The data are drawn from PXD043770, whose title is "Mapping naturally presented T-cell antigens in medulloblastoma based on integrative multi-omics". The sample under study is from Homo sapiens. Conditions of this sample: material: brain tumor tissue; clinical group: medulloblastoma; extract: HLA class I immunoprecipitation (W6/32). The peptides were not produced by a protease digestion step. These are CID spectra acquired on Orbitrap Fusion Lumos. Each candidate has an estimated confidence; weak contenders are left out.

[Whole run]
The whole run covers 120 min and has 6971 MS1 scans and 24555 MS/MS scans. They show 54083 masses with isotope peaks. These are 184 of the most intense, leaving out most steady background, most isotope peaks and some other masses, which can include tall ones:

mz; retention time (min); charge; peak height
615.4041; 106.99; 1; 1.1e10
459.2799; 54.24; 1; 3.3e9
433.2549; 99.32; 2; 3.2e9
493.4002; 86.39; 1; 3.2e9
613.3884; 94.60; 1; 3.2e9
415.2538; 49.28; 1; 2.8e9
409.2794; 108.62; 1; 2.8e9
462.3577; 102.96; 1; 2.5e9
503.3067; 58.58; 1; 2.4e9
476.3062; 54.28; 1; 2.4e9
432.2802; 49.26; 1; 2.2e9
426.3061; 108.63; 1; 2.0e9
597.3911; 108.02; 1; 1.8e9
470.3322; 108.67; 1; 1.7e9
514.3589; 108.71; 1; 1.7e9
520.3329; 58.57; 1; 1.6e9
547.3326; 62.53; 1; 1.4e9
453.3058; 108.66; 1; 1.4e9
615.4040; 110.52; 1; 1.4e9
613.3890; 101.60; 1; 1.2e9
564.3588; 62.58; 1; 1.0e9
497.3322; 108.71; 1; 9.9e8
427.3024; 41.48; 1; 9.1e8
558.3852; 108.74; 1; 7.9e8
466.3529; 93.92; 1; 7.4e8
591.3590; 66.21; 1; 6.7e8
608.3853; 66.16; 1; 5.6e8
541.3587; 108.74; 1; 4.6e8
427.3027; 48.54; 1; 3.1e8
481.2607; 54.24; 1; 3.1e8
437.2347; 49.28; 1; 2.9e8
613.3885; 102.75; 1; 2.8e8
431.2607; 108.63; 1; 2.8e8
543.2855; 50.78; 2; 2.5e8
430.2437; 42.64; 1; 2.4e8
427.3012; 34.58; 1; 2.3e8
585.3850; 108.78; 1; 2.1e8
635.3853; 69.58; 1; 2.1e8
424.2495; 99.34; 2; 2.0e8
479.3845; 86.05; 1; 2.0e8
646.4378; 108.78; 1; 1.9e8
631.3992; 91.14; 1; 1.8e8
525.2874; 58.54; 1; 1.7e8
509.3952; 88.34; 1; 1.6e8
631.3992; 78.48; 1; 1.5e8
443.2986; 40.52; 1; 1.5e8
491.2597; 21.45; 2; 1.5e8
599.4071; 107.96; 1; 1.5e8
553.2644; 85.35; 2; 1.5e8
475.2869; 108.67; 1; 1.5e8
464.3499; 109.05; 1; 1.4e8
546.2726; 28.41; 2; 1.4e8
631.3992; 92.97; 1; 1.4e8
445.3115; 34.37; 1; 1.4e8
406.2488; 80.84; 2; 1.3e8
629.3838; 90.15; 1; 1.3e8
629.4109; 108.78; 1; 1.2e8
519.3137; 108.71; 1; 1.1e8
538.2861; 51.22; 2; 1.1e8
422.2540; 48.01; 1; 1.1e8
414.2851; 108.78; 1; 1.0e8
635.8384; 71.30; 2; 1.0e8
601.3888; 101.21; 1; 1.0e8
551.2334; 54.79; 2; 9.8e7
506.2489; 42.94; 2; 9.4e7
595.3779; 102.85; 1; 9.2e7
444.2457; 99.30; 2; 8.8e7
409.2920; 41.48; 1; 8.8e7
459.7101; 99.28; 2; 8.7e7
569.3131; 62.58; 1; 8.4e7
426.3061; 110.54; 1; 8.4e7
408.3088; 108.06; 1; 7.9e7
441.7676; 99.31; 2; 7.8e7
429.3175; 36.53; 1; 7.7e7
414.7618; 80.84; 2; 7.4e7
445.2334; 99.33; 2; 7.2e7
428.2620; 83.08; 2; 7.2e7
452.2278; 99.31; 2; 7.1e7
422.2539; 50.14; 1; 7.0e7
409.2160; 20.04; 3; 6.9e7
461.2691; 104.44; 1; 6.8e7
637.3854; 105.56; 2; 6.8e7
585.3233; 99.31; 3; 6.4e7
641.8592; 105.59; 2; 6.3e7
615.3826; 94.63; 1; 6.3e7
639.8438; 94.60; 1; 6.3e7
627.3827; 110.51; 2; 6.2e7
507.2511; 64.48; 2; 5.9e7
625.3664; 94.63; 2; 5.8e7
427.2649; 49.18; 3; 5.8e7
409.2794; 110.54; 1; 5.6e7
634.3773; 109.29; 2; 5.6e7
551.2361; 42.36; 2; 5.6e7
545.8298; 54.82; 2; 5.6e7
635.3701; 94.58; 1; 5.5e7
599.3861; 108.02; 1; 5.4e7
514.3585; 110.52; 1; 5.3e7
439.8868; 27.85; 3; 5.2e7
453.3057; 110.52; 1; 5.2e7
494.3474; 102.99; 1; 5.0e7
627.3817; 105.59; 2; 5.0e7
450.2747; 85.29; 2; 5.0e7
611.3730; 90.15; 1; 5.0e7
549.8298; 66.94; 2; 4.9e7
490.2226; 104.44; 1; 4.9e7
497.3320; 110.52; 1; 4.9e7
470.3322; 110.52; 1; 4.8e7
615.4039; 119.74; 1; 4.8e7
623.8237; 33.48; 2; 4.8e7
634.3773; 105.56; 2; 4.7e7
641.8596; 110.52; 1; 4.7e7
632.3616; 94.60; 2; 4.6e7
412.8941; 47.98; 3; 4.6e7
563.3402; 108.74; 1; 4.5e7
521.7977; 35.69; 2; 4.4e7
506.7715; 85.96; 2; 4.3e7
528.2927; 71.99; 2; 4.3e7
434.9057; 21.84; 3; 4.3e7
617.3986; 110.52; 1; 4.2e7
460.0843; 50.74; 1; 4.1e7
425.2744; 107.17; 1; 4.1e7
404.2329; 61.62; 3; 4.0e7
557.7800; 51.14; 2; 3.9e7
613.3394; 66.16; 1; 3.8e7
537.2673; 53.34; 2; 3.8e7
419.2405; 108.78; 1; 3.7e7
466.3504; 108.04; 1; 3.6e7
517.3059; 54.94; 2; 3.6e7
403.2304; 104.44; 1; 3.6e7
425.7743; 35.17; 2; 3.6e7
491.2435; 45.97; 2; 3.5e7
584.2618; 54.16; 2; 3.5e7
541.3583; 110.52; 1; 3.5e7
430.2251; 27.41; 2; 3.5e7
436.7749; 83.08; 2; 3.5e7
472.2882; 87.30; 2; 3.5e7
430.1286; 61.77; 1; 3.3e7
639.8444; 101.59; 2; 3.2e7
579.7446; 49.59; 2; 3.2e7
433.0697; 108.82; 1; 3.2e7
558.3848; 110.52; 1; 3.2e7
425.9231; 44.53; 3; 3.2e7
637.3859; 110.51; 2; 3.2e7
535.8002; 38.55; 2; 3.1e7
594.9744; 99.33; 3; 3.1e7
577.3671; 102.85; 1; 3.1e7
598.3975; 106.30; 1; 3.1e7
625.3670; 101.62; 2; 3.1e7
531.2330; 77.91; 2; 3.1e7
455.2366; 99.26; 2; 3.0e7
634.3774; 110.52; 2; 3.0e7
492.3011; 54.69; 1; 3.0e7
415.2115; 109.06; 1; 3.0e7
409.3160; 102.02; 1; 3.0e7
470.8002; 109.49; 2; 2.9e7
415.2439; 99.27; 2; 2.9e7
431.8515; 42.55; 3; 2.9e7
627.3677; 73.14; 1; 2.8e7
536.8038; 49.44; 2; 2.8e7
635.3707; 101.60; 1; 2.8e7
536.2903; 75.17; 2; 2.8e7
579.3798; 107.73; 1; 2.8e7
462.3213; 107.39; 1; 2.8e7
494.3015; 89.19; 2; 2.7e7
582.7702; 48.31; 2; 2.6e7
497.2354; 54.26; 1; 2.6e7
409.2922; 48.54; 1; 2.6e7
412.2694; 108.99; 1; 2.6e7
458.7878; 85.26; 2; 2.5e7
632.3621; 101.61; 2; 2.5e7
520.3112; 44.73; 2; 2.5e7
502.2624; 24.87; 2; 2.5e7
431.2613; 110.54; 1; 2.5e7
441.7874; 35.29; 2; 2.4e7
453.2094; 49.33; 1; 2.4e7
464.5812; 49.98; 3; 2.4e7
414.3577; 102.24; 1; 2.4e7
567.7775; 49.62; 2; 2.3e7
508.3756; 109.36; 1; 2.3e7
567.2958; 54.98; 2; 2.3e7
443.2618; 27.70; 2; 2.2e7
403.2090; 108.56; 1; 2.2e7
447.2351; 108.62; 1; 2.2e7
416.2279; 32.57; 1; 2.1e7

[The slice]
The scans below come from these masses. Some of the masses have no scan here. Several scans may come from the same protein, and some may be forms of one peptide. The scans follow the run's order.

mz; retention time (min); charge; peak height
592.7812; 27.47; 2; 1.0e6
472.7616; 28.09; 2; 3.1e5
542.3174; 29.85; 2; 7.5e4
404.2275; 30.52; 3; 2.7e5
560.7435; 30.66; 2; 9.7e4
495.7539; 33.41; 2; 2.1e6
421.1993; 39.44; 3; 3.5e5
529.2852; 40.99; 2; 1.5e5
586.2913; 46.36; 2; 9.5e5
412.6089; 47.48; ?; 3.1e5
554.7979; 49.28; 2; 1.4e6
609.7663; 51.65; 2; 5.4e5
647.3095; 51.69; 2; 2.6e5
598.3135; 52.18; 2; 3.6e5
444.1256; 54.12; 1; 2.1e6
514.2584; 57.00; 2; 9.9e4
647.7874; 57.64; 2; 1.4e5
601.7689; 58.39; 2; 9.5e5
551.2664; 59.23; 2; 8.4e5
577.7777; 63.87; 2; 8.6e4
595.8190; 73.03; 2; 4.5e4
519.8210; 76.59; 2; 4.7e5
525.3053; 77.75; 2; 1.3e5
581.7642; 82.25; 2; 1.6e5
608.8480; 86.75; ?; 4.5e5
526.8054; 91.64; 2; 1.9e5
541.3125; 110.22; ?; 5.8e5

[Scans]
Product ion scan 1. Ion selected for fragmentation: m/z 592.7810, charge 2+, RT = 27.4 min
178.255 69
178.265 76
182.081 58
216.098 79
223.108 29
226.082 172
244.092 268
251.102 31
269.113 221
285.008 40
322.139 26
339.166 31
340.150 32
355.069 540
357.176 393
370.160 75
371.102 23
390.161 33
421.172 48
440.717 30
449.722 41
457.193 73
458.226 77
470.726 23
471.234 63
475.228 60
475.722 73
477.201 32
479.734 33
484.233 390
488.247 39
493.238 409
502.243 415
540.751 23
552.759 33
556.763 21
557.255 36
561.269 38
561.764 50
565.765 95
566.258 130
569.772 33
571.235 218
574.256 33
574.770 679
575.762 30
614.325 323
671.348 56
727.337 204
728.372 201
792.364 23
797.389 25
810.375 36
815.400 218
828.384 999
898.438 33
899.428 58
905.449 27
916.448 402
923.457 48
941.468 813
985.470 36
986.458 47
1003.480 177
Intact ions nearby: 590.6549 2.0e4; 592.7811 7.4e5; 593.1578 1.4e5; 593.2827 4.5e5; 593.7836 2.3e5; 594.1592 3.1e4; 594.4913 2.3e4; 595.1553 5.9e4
Fragment ions: 828.38: y(8), 941.47: y(9), 502.24: b(10)++, 493.24: b(10)-H2O++, 916.45: b(9), 357.18: b(3), 614.33: b(5), 244.09: b(2), 269.11: y(2), 571.24: y(6), 815.40: b(8), 727.34: y(7), 728.37: b(7), 1003.48: b(10), 226.08: b(2)-H2O, 216.10: a(2), 458.23: b(4), 370.16: y(3), 457.19: y(4), 471.23: y(9)++, 182.08: y(1), 899.43: b(9)-NH3, 671.35: b(6), 923.46: y(9)-H2O, 986.46: b(10)-NH3, 449.72: b(9)-H2O++, 810.38: y(8)-H2O, 985.47: b(10)-H2O, 898.44: b(9)-H2O, 340.15: b(3)-NH3, 251.10: y(2)-H2O, 339.17: b(3)-H2O, 797.39: b(8)-H2O
Peptide: NEITRGGSTSY - 99%

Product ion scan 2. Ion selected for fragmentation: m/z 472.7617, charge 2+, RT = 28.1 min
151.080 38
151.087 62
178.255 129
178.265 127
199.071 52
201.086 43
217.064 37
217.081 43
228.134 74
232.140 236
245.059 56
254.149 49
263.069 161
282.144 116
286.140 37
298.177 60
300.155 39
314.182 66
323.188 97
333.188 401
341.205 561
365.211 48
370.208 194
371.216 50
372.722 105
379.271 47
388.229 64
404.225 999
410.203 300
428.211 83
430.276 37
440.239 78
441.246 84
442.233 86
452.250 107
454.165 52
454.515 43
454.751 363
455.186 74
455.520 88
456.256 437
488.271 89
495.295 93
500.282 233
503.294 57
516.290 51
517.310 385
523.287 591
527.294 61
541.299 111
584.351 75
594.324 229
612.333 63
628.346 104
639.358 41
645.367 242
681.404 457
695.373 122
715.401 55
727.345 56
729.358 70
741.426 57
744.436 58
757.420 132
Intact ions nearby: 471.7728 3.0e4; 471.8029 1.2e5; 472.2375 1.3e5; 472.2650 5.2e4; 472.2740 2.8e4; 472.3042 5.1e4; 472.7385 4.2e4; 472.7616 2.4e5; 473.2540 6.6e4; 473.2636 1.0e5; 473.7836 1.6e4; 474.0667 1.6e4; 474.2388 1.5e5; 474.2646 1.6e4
Fragment ions: 404.23: y(4), 523.29: b(5)-H2O, 333.19: y(3), 517.31: y(5), 410.20: b(4)-H2O, 645.37: y(6), 232.14: y(2), 500.28: y(5)-NH3, 594.32: b(6)-H2O, 695.37: b(7)-H2O, 282.14: b(3)-H2O, 541.30: b(5), 372.72: y(7)++, 628.35: y(6)-NH3, 323.19: y(6)++, 428.21: b(4), 228.13: internal VQ, 314.18: y(6)-H2O++, 612.33: b(6), 744.44: y(7), 201.09: b(2), 300.16: b(3)
Peptide: EAVQIATGR - 99%

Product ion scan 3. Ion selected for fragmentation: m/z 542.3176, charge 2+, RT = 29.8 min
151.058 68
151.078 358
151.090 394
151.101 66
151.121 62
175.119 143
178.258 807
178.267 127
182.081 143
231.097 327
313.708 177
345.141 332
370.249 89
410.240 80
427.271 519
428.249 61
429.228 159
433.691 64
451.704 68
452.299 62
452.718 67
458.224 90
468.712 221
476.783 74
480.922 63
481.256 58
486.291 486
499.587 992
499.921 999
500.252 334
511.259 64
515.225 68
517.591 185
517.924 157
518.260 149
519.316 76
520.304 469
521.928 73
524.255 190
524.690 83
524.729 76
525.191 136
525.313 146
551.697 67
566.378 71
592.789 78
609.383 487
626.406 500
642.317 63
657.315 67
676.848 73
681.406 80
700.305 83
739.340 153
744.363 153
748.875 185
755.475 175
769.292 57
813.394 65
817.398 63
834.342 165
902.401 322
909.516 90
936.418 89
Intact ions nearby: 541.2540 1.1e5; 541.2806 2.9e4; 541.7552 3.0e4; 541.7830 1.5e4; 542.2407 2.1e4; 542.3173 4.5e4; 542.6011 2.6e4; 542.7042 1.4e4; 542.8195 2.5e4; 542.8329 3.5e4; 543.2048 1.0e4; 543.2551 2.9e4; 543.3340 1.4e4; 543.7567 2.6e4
Fragment ions: 427.27: y(7)++, 626.41: y(5), 609.38: y(5)-NH3, 345.14: b(3), 231.10: b(2), 313.71: y(5)++, 175.12: y(1), 458.22: b(4), 909.52: b(8), 370.25: y(6)++, 452.30: internal PVVR
Peptide: TENIPVVRR - 98%

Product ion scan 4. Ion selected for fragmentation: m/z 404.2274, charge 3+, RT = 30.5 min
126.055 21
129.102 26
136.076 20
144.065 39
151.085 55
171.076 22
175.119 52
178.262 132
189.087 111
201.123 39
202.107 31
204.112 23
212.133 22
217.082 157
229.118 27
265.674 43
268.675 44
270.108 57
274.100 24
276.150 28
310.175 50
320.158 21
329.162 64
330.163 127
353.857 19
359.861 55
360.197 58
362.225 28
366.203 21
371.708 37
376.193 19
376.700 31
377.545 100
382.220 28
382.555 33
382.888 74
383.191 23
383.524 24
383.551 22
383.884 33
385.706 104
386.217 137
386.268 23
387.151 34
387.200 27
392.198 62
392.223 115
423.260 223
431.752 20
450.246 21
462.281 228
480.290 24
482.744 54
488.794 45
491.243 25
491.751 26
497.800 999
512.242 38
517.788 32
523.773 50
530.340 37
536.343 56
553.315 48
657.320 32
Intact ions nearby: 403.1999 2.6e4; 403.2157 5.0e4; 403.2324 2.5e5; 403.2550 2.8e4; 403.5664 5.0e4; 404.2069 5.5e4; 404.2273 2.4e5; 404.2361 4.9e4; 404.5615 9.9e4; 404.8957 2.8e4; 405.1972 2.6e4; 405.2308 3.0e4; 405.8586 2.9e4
Fragment ions: 497.80: y(9)++, 462.28: y(8)++, 423.26: y(3), 217.08: b(2), 189.09: a(2), 385.71: b(8)-H2O++, 329.16: b(7)-H2O++, 270.11: b(3)-H2O, 536.34: y(4), 523.77: b(10)-H2O++, 310.18: y(2), 488.79: y(9)-H2O++, 268.68: y(4)++, 657.32: b(7)-H2O, 129.10: y(1)-H2O, 212.13: y(3)++, 136.08: imm Y
Peptide: DTAGKTTILYK - 99%

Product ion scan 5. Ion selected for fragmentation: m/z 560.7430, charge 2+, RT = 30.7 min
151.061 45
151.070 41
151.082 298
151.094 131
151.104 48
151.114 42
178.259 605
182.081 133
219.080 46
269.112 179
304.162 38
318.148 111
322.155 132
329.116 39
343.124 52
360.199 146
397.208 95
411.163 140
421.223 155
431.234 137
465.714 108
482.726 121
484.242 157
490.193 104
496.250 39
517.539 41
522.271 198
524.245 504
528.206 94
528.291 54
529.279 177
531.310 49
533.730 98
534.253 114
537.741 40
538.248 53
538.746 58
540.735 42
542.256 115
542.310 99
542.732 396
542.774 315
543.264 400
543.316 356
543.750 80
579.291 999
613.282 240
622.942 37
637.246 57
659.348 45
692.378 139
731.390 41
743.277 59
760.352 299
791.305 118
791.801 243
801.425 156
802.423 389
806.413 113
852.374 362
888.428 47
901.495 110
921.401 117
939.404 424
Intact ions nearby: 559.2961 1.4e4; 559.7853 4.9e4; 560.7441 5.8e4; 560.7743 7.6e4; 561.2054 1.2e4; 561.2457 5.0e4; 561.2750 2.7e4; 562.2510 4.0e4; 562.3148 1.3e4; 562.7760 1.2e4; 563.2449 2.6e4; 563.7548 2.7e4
Fragment ions: 939.40: b(9), 852.37: b(8), 760.35: y(6), 613.28: y(5), 269.11: y(2), 484.24: y(4), 182.08: y(1), 921.40: b(9)-H2O, 465.71: y(8)-H2O++, 490.19: b(5)-H2O, 397.21: y(3), 637.25: b(6), 343.12: b(4)-H2O
Peptide: GDSTFESKSY - 99%

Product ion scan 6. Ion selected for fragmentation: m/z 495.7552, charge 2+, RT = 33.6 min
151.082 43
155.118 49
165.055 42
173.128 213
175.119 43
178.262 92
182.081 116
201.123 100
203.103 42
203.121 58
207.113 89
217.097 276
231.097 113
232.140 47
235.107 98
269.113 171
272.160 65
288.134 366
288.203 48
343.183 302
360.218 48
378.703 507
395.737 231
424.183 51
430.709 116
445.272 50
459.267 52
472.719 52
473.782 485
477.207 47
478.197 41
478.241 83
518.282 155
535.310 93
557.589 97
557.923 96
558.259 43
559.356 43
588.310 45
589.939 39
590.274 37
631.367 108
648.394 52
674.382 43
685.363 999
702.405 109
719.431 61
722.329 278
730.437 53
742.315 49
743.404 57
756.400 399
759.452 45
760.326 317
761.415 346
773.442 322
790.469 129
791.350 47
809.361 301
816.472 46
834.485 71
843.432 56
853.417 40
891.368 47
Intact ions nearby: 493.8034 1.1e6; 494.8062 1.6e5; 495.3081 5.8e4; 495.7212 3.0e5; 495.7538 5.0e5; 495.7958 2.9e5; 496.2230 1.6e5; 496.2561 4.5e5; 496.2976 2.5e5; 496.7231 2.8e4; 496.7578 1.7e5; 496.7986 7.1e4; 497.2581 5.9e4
Fragment ions: 685.36: y(6), 378.70: y(7)++, 756.40: y(7), 288.13: b(3)-H2O, 343.18: y(6)++, 217.10: b(2)-H2O, 235.11: b(2), 207.11: a(2), 843.43: y(8), 459.27: y(4), 588.31: y(5), 175.12: y(1)
Peptide: FSAPENAVR - 99%
Probably co-isolated: TVAAIFRGR (2+), giving 201.12: b(2), 232.14: y(2), 272.16: b(3), 535.31: y(4), 648.39: y(5), 719.43: y(6), 759.45: b(7), 790.47: y(7), 816.47: b(8)

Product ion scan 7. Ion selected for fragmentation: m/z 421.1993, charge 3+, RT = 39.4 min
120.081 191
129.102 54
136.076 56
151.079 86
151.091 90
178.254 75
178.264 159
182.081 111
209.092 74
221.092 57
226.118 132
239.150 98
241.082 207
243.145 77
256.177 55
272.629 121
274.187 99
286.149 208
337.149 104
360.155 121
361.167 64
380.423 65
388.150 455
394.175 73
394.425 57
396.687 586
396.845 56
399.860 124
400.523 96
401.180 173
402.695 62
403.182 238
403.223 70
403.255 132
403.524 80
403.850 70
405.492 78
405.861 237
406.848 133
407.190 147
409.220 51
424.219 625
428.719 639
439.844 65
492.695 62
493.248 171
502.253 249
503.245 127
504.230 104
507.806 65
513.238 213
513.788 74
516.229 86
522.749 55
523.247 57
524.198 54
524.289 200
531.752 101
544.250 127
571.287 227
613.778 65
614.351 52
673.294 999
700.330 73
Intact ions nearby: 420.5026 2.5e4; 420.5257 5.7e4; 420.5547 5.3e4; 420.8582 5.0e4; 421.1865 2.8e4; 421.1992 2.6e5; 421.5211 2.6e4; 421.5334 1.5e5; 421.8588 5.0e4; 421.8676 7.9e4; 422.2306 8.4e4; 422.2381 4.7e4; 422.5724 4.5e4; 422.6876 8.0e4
Fragment ions: 673.29: b(5)-H2O, 428.72: y(6)++, 424.22: y(3), 388.15: b(3)-H2O, 502.25: y(7)++, 571.29: y(4), 286.15: y(4)++, 241.08: b(2)-H2O, 120.08: imm F, 493.25: y(7)-H2O++, 407.19: y(3)-NH3, 544.25: b(4)-H2O, 272.63: b(4)-H2O++, 182.08: y(1), 337.15: b(5)-H2O++, 531.75: b(8)-H2O++, 243.15: internal NK, 700.33: y(5), 136.08: imm Y
Peptide: EEFREFNKY - 99%

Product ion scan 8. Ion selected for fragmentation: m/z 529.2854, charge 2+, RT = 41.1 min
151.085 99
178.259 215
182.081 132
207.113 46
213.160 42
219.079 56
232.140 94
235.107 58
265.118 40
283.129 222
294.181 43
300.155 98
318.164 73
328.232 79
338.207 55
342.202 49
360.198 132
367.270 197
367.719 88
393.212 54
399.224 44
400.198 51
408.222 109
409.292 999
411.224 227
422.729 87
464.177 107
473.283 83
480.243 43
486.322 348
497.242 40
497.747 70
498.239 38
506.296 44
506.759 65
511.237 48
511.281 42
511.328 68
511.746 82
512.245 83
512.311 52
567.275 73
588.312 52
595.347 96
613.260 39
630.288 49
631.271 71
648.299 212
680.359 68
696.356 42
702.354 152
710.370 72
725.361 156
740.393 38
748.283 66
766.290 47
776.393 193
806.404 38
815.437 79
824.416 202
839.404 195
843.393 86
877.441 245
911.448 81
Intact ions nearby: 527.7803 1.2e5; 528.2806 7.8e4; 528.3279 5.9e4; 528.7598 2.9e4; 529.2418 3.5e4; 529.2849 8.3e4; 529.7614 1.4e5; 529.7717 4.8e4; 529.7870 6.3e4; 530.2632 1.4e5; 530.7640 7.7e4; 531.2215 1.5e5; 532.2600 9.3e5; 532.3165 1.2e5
Fragment ions: 702.35: y(6), 360.20: y(3), 408.22: y(7)++, 232.14: y(2), 473.28: y(4), 815.44: y(7), 567.28: b(5)-H2O, 680.36: b(6)-H2O, 338.21: b(3)-H2O, 588.31: y(5)
Peptide: EIINDLQGR - 90%

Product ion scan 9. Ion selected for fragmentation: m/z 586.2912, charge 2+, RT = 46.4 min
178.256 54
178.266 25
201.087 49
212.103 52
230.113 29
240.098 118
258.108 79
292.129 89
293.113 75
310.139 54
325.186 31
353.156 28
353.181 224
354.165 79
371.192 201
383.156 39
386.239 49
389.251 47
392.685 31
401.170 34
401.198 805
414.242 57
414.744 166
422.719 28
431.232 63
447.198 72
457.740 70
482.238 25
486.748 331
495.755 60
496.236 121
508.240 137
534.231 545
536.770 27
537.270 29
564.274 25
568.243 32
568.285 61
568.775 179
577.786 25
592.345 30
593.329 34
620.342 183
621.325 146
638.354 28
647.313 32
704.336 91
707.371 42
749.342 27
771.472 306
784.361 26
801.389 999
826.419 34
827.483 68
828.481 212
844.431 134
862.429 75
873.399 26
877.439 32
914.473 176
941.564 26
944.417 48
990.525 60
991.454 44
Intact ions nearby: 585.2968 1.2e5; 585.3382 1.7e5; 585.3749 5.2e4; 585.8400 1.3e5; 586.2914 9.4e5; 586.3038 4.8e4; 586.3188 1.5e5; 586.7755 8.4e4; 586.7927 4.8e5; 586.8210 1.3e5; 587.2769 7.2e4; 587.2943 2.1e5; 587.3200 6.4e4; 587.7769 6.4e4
Fragment ions: 801.39: y(7), 401.20: y(7)++, 534.23: y(4), 486.75: b(9)-H2O++, 353.18: b(3)-H2O, 371.19: b(3), 620.34: b(6)-H2O, 914.47: y(8), 621.33: b(6)-NH3, 508.24: b(5)-NH3, 844.43: b(8)-H2O, 240.10: b(2)-H2O, 704.34: y(6), 292.13: y(2)-H2O, 258.11: b(2), 354.17: b(3)-NH3, 293.11: y(2)-NH3, 447.20: y(3), 457.74: y(8)++, 495.76: b(9)++, 310.14: y(2), 707.37: b(7)-H2O, 647.31: y(5), 392.69: y(7)-NH3++, 230.11: a(2), 422.72: b(8)-H2O++, 638.35: b(6), 353.16: internal SHQ, 784.36: y(7)-NH3
Peptide: QELPGLSHQY - 99%

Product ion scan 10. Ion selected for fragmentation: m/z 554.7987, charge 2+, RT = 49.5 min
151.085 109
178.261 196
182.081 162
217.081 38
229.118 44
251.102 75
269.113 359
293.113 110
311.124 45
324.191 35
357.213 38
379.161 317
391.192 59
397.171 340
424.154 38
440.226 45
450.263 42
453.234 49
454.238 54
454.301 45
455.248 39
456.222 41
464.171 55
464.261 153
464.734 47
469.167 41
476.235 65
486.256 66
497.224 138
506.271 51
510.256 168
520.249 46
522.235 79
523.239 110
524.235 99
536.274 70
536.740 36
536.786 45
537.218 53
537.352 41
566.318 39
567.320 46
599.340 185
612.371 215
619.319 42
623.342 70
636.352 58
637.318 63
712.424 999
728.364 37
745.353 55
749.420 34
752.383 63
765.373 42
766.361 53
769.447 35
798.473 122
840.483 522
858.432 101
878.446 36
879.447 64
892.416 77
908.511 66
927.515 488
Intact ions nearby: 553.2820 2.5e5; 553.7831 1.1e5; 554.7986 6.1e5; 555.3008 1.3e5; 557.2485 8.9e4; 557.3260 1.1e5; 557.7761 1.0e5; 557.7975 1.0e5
Fragment ions: 712.42: b(6), 840.48: b(8), 927.52: b(9), 269.11: y(2), 397.17: y(4), 379.16: y(4)-H2O, 599.34: b(5), 510.26: y(5), 182.08: y(1), 464.26: b(9)++, 251.10: y(2)-H2O, 623.34: y(6), 486.26: b(4), 752.38: y(7), 229.12: internal EV, 357.21: b(3), 769.45: b(7)
Peptide: KEVELIGASY - 99%
Probably co-isolated: AEGKLISVEY (2+), giving 311.12: y(2), 497.22: y(4), 612.37: b(6), 798.47: b(8), 908.51: y(8)

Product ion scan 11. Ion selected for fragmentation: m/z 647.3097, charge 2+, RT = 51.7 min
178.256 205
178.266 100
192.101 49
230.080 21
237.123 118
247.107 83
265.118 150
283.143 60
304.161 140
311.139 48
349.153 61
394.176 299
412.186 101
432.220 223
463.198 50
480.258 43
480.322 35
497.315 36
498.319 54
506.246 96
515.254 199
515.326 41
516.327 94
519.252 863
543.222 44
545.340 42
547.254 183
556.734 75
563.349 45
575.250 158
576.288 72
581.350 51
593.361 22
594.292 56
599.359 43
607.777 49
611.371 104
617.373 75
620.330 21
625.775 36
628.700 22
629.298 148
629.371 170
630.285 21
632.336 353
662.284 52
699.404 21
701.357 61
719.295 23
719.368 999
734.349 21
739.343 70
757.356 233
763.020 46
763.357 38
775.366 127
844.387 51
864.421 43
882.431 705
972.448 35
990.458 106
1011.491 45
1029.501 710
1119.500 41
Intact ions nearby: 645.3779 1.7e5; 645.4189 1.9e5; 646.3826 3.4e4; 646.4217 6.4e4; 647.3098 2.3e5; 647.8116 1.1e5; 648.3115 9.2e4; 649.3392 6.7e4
Fragment ions: 719.37: y(6), 519.25: y(4), 1029.50: y(8), 882.43: y(7), 632.34: y(5), 394.18: b(3)-H2O, 757.36: b(6)-H2O, 432.22: y(3), 515.25: y(8)++, 547.25: a(4), 575.25: b(4), 265.12: b(2), 304.16: y(2), 775.37: b(6), 237.12: a(2), 990.46: b(8), 412.19: b(3), 506.25: y(8)-H2O++, 247.11: b(2)-H2O, 701.36: y(6)-H2O, 283.14: internal FY-CO, 662.28: b(5), 844.39: b(7)-H2O, 311.14: internal FY, 1011.49: y(8)-H2O, 864.42: y(7)-H2O, 1119.50: b(9), 972.45: b(8)-H2O
Peptide: YTFYSISQER - 99%

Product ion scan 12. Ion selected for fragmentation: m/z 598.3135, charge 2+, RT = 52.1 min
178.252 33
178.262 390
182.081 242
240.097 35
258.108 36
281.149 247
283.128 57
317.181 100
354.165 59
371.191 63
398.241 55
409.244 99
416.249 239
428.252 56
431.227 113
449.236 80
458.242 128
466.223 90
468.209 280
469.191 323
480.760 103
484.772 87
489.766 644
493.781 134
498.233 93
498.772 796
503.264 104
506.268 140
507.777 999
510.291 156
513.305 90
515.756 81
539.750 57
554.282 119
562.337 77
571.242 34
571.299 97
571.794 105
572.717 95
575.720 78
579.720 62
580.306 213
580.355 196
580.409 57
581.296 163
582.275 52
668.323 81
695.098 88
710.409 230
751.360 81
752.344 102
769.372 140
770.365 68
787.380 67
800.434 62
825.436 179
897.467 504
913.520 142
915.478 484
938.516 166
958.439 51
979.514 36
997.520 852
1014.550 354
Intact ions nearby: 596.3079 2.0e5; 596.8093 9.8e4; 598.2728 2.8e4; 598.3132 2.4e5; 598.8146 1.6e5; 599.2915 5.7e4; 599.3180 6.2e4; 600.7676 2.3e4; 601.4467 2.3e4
Fragment ions: 507.78: b(9)++, 997.52: b(9)-NH3, 498.77: b(9)-H2O++, 897.47: b(8)-H2O, 915.48: b(8), 1014.55: b(9), 469.19: b(4)-NH3, 468.21: b(4)-H2O, 281.15: y(2), 182.08: y(1), 416.25: internal STKV, 710.41: y(6), 825.44: y(7), 938.52: y(8), 581.30: b(5)-H2O, 510.29: y(4), 769.37: b(7)-H2O, 458.24: b(8)++, 317.18: internal STK, 409.24: y(3), 668.32: b(6)-H2O, 449.24: b(8)-H2O++, 787.38: b(7), 371.19: b(3), 354.17: b(3)-NH3, 582.28: b(5)-NH3, 258.11: b(2), 240.10: b(2)-H2O
Peptide: QELDLSTKVY - 99%

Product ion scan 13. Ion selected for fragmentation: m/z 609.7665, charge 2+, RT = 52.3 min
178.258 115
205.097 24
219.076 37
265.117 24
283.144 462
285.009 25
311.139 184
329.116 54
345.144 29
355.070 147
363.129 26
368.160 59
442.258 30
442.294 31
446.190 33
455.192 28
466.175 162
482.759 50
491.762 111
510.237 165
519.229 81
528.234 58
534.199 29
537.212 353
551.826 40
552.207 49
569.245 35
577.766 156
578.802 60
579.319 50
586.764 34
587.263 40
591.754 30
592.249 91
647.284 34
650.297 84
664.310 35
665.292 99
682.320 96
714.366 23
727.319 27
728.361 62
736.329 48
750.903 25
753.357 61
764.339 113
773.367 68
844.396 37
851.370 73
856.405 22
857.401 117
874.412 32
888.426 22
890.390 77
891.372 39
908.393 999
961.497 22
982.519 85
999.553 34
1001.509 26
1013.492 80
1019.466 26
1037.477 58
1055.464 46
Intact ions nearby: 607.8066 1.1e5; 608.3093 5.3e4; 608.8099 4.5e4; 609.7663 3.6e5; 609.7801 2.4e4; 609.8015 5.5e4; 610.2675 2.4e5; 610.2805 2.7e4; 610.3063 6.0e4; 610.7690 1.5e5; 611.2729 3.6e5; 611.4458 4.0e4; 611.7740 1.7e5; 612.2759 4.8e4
Fragment ions: 908.39: y(8), 283.14: a(2), 537.21: y(4), 311.14: b(2), 466.18: y(3), 577.77: parent-CH4SO++, 764.34: y(6), 665.29: b(6)-NH3, 682.32: b(6), 650.30: y(5), 519.23: b(9)++, 890.39: y(8)-H2O, 851.37: y(7), 753.36: b(7), 368.16: b(3), 528.23: y(9)++, 329.12: y(2), 552.21: b(5)-NH3, 736.33: b(7)-NH3, 1055.46: y(9), 891.37: y(8)-NH3, 844.40: y(8)-CH4SO, 664.31: b(6)-H2O, 446.19: y(8)-NH3++, 455.19: b(4), 205.10: internal FG, 265.12: y(2)-CH4SO
Peptide: YFGSNIAHM(ox)Y - 99%

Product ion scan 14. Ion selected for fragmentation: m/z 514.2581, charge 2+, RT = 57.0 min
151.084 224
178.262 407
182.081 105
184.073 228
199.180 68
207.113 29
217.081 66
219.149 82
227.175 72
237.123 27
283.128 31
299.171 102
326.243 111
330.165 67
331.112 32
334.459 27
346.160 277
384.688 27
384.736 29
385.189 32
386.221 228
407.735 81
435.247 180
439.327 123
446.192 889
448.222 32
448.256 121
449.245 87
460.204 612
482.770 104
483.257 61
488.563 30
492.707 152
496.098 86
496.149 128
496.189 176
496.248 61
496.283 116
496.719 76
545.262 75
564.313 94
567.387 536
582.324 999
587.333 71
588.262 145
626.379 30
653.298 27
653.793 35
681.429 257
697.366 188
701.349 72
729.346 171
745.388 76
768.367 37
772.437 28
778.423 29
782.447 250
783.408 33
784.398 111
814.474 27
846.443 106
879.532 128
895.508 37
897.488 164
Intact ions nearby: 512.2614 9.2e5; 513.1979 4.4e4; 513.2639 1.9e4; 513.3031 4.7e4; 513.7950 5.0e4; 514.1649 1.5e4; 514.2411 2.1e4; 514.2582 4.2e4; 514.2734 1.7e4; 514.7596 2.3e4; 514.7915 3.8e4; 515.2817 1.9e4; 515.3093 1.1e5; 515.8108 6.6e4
Fragment ions: 582.32: b(6), 446.19: y(3), 729.35: y(6), 846.44: b(8), 182.08: y(1), 299.17: b(3), 564.31: b(6)-H2O, 745.39: b(7), 545.26: y(4), 483.26: b(5), 283.13: y(2)
Peptide: ALNPSVYTY - 99%

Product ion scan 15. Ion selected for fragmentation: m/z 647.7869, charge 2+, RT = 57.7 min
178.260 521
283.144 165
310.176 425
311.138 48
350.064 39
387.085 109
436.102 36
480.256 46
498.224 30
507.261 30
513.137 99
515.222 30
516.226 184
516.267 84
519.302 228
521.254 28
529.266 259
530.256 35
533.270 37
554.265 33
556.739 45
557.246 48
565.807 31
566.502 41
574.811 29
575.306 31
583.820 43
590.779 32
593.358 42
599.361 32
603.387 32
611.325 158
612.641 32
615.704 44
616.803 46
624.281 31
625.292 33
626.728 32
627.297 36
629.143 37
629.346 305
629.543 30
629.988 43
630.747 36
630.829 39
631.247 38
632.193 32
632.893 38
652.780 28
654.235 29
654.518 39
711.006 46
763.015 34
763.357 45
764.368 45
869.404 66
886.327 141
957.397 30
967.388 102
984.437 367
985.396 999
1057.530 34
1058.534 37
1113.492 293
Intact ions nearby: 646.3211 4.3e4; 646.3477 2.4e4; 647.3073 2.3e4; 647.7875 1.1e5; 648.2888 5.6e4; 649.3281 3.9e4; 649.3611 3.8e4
Fragment ions: 985.40: b(8), 310.18: y(2), 984.44: y(8), 1113.49: b(9), 283.14: a(2), 611.33: y(5), 886.33: b(7), 967.39: b(8)-H2O, 869.40: y(7), 557.25: b(9)++, 311.14: b(2), 957.40: a(8)
Peptide: YFDEEMAVKY - 99%

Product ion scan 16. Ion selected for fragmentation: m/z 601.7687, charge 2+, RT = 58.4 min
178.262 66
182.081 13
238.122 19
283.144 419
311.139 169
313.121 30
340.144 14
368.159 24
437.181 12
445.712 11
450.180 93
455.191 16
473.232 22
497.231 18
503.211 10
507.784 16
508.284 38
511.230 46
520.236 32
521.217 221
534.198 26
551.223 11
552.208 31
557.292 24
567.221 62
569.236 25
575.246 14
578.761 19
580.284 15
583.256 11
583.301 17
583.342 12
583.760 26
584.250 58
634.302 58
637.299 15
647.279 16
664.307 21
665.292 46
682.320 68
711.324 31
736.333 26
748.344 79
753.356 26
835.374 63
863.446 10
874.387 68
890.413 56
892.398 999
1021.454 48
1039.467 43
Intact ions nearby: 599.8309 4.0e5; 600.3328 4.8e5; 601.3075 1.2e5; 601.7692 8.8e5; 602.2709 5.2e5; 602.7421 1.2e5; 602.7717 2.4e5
Relative to scan 13, this peptide measures about 16.00 Da lighter. Recurring here: scan 13's b(2), b(3), b(4), b(6) and b(7). Shifted by that mass, divided by the ion's charge: that scan's b(9)++ to 511.23, y(2) to 313.12, y(3) to 450.18, y(4) to 521.22, y(5) to 634.30.
Fragment ions: 892.40: y(8), 283.14: a(2), 521.22: y(4), 311.14: b(2), 450.18: y(3), 748.34: y(6), 874.39: y(8)-H2O, 682.32: b(6), 835.37: y(7), 634.30: y(5), 890.41: b(8), 1021.45: b(9), 665.29: b(6)-NH3, 511.23: b(9)++, 1039.47: y(9), 520.24: y(9)++, 552.21: b(5)-NH3, 313.12: y(2), 753.36: b(7), 736.33: b(7)-NH3, 569.24: b(5), 368.16: b(3), 664.31: b(6)-H2O, 455.19: b(4), 340.14: internal AHM, 182.08: y(1), 437.18: b(4)-H2O, 551.22: b(5)-H2O, 445.71: b(8)++
Peptide: YFGSNIAHMY - 99%

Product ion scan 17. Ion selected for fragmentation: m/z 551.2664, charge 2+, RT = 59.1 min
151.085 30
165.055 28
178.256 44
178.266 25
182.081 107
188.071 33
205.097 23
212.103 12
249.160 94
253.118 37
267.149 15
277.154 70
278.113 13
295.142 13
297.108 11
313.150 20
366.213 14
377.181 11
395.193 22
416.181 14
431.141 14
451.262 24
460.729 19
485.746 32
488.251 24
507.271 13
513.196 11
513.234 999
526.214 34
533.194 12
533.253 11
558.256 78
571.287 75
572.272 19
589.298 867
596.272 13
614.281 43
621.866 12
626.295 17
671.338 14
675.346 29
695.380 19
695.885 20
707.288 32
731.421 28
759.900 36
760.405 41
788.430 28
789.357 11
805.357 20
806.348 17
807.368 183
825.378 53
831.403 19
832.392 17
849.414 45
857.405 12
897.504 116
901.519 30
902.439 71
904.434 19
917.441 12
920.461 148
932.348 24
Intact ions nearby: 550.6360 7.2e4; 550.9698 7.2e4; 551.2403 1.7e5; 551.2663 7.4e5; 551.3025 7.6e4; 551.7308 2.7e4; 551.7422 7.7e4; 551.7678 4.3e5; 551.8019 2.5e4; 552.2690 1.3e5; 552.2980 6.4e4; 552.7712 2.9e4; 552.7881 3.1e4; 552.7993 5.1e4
Fragment ions: 513.23: y(4), 589.30: b(5), 807.37: y(7)-H2O, 182.08: y(1), 249.16: a(2), 571.29: b(5)-H2O, 902.44: b(8)-H2O, 277.15: b(2), 825.38: y(7), 849.41: b(7), 614.28: y(5), 253.12: y(2), 488.25: b(4), 313.15: internal PNT, 572.27: b(5)-NH3, 831.40: b(7)-H2O, 832.39: b(7)-NH3, 416.18: y(3), 596.27: y(5)-H2O, 295.14: internal PNT-H2O, 212.10: internal PN
Peptide: LYPNTPYAY - 99%

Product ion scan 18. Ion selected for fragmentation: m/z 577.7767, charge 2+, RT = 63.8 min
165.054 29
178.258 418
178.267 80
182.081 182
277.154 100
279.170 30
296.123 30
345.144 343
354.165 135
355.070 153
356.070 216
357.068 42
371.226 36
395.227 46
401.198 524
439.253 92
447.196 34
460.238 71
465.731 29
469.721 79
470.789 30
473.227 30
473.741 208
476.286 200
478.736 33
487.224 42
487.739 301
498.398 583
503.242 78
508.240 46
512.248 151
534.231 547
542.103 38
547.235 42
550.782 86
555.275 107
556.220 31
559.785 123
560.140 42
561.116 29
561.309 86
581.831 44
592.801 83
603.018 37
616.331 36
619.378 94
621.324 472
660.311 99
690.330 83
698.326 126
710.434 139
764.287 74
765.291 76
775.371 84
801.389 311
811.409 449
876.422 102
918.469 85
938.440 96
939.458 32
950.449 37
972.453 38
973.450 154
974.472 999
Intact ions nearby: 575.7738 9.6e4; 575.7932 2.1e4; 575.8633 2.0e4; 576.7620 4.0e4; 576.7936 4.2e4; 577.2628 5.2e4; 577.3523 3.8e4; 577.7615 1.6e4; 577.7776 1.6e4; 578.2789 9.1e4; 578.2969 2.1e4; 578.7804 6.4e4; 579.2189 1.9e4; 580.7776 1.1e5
Against scan 9, this peptide measures about 17.03 Da lighter. The peaks in common include that scan's y(3), y(4), y(7) and y(7)++. Shifted by that mass: scan 9's b(3) to 354.17, b(6) to 621.32.
Fragment ions: 534.23: y(4), 401.20: y(7)++, 621.32: b(6), 801.39: y(7), 182.08: y(1), 354.17: b(3), 508.24: b(5), 447.20: y(3)
Peptide: (pyro)-QELPGLSHQY - 95%

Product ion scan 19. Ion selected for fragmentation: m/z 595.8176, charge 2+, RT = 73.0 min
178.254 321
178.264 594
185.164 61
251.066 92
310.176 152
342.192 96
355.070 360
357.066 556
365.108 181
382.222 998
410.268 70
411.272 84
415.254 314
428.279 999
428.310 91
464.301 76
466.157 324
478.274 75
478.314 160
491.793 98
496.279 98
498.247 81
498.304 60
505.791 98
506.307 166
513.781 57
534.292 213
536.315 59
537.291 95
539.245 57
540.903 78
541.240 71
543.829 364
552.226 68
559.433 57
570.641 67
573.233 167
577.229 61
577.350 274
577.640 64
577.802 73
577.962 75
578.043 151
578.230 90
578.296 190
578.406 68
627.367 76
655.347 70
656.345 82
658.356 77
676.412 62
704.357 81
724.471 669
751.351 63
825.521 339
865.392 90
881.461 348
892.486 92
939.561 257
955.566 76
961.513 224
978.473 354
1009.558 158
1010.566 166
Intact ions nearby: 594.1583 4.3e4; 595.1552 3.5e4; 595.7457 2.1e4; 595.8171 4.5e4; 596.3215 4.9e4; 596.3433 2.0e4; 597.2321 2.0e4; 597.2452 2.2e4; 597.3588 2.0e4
Fragment ions: 978.47: y(7), 881.46: b(7), 1010.57: b(8) iso1, 1009.56: b(8), 310.18: y(2), 496.28: b(8)-H2O++, 865.39: y(6), 751.35: y(5), 185.16: a(2)
Peptide: VILNM(ox)FFKY - 90%

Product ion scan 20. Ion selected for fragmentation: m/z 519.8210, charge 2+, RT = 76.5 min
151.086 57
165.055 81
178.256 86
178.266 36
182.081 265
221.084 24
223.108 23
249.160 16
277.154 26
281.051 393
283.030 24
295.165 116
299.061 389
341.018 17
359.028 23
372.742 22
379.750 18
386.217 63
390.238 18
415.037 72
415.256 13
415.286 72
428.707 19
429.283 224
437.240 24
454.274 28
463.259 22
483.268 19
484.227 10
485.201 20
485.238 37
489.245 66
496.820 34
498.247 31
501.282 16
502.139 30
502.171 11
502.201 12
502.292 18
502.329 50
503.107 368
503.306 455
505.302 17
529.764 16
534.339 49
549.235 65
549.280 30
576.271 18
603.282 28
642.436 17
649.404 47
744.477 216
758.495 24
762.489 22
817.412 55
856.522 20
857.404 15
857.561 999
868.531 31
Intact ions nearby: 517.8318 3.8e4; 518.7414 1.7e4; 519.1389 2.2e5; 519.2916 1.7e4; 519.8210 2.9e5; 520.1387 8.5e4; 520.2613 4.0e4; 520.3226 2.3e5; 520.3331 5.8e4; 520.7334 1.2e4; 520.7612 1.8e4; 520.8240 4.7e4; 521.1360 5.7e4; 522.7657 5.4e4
Fragment ions: 857.56: b(8), 182.08: y(1), 429.28: b(8)++, 744.48: b(7), 295.17: y(2), 534.34: b(5), 868.53: y(7), 277.15: y(2)-H2O, 372.74: b(7)++, 390.24: y(3)-H2O, 505.30: y(4)
Peptide: AVLHLPLLY - 99%

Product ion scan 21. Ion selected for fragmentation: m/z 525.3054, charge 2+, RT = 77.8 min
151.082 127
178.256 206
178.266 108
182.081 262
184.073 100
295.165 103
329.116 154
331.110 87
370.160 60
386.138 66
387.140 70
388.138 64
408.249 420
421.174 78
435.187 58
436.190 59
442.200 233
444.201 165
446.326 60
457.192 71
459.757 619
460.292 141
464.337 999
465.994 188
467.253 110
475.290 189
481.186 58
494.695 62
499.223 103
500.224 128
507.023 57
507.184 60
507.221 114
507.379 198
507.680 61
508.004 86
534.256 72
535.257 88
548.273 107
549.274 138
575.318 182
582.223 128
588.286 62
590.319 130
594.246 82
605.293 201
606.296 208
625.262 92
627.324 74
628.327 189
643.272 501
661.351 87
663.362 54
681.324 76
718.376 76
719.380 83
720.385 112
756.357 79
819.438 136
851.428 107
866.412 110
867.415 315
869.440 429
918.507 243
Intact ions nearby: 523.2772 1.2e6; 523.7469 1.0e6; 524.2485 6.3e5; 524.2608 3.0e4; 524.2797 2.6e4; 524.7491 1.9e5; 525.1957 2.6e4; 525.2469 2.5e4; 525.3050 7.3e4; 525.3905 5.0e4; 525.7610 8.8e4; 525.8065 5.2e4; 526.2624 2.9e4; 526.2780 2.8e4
Fragment ions: 459.76: b(8)++, 918.51: b(8), 475.29: y(4), 575.32: b(5), 460.29: b(4), 819.44: b(7), 590.32: y(5), 661.35: y(6)
Peptide: FKIADPFVL - 99%
Probably co-isolated: SFGELALM(ox)Y (2+), giving 182.08: y(1), 329.12: y(2), 421.17: b(4), 442.20: y(3), 534.26: b(5), 605.29: b(6), 718.38: b(7)

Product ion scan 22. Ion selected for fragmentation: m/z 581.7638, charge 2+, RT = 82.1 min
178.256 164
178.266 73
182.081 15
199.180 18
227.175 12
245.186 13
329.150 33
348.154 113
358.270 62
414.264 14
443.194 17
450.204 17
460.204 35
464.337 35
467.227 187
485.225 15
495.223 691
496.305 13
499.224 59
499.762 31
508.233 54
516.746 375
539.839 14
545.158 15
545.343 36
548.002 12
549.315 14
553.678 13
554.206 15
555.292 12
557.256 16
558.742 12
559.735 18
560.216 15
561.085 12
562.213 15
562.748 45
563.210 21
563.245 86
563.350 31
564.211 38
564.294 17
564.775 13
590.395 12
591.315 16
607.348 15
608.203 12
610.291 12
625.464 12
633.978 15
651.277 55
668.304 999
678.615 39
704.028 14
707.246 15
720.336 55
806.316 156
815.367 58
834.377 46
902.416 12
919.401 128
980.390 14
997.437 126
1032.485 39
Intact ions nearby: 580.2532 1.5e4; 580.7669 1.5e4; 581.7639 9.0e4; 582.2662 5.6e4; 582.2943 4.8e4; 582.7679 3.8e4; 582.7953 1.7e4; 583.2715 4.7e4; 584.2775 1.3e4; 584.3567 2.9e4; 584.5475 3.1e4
Fragment ions: 668.30: y(5), 495.22: b(4), 467.23: a(4), 997.44: b(8), 348.15: b(3), 815.37: y(6), 720.34: b(6), 651.28: y(5)-NH3, 834.38: b(7), 329.15: y(2), 443.19: y(3)
Peptide: AEFFPQNYF - 99%

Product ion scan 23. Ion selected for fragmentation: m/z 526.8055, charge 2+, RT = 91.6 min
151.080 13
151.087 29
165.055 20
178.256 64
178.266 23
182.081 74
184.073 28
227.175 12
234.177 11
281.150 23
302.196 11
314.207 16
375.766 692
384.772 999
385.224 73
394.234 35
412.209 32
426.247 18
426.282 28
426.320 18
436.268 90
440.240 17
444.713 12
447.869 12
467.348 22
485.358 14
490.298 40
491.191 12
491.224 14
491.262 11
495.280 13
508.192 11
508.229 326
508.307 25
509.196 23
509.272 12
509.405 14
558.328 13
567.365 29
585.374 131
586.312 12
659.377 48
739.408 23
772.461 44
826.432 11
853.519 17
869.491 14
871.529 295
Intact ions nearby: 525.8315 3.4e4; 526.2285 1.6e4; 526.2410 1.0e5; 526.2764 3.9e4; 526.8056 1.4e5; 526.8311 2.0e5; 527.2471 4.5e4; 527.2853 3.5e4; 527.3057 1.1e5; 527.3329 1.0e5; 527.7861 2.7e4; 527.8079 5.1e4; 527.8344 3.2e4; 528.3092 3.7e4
Fragment ions: 871.53: b(8), 182.08: y(1), 659.38: b(6), 772.46: b(7), 394.23: y(3), 281.15: y(2), 739.41: y(6), 853.52: b(8)-H2O, 314.21: b(3), 558.33: b(5), 495.28: y(4), 227.18: b(2), 826.43: y(7)
Peptide: IISPFTLVY - 99%

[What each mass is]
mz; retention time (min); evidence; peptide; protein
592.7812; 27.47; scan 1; NEITRGGSTSY; FGA
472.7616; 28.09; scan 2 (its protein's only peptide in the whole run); EAVQIATGR; NEU4 (rests on one peptide)
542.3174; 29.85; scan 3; TENIPVVRR; CDC73
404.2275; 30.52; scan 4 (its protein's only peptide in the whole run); DTAGKTTILYK; ARL17A (rests on one peptide)
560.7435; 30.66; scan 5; GDSTFESKSY; FGA
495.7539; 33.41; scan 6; FSAPENAVR; C12orf57
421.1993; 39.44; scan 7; EEFREFNKY; KDM4C
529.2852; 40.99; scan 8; EIINDLQGR; ROCK2
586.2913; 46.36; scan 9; QELPGLSHQY; APEX1
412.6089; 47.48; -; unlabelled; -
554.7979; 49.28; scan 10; KEVELIGASY; KLHL36
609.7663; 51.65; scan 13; YFGSNIAHM(ox)Y; KDM4C
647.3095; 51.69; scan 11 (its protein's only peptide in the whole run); YTFYSISQER; COA3 (rests on one peptide)
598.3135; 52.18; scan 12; QELDLSTKVY; ZNF652
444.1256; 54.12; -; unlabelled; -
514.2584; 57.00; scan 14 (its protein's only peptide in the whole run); ALNPSVYTY; GADL1 (rests on one peptide)
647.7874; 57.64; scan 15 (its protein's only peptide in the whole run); YFDEEMAVKY; MASTL (rests on one peptide)
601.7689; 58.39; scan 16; YFGSNIAHMY; KDM4C
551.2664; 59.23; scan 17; LYPNTPYAY; APEX1
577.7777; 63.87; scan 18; (pyro)-QELPGLSHQY; APEX1
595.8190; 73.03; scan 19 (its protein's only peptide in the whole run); VILNM(ox)FFKY; PPP6R3 (rests on one peptide)
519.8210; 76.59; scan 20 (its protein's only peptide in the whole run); AVLHLPLLY; PDZD2 (rests on one peptide)
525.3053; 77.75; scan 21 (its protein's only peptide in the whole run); FKIADPFVL; ZFY (or a close relative) (rests on one peptide)
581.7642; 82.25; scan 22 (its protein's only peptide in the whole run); AEFFPQNYF; TELO2 (rests on one peptide)
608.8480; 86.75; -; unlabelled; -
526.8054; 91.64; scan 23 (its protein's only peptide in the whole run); IISPFTLVY; ABCD4 (rests on one peptide)
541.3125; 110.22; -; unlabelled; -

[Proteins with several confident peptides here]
- Scans 1 and 5: 2 peptides of Fibrinogen alpha chain (FGA, P02671). These scans cover residues 267-277 and 592-601 of its 866 residues.
- Scans 7, 13 and 16: 2 peptides of Lysine-specific demethylase 4C (KDM4C, Q9H3R0). These scans cover residues 24-32 and 957-966 of its 1056 residues.
- Scans 9, 17 and 18: 2 peptides of DNA repair nuclease/redox regulator APEX1 (APEX1, P27695). These scans cover residues 109-118 and 256-264 of its 318 residues.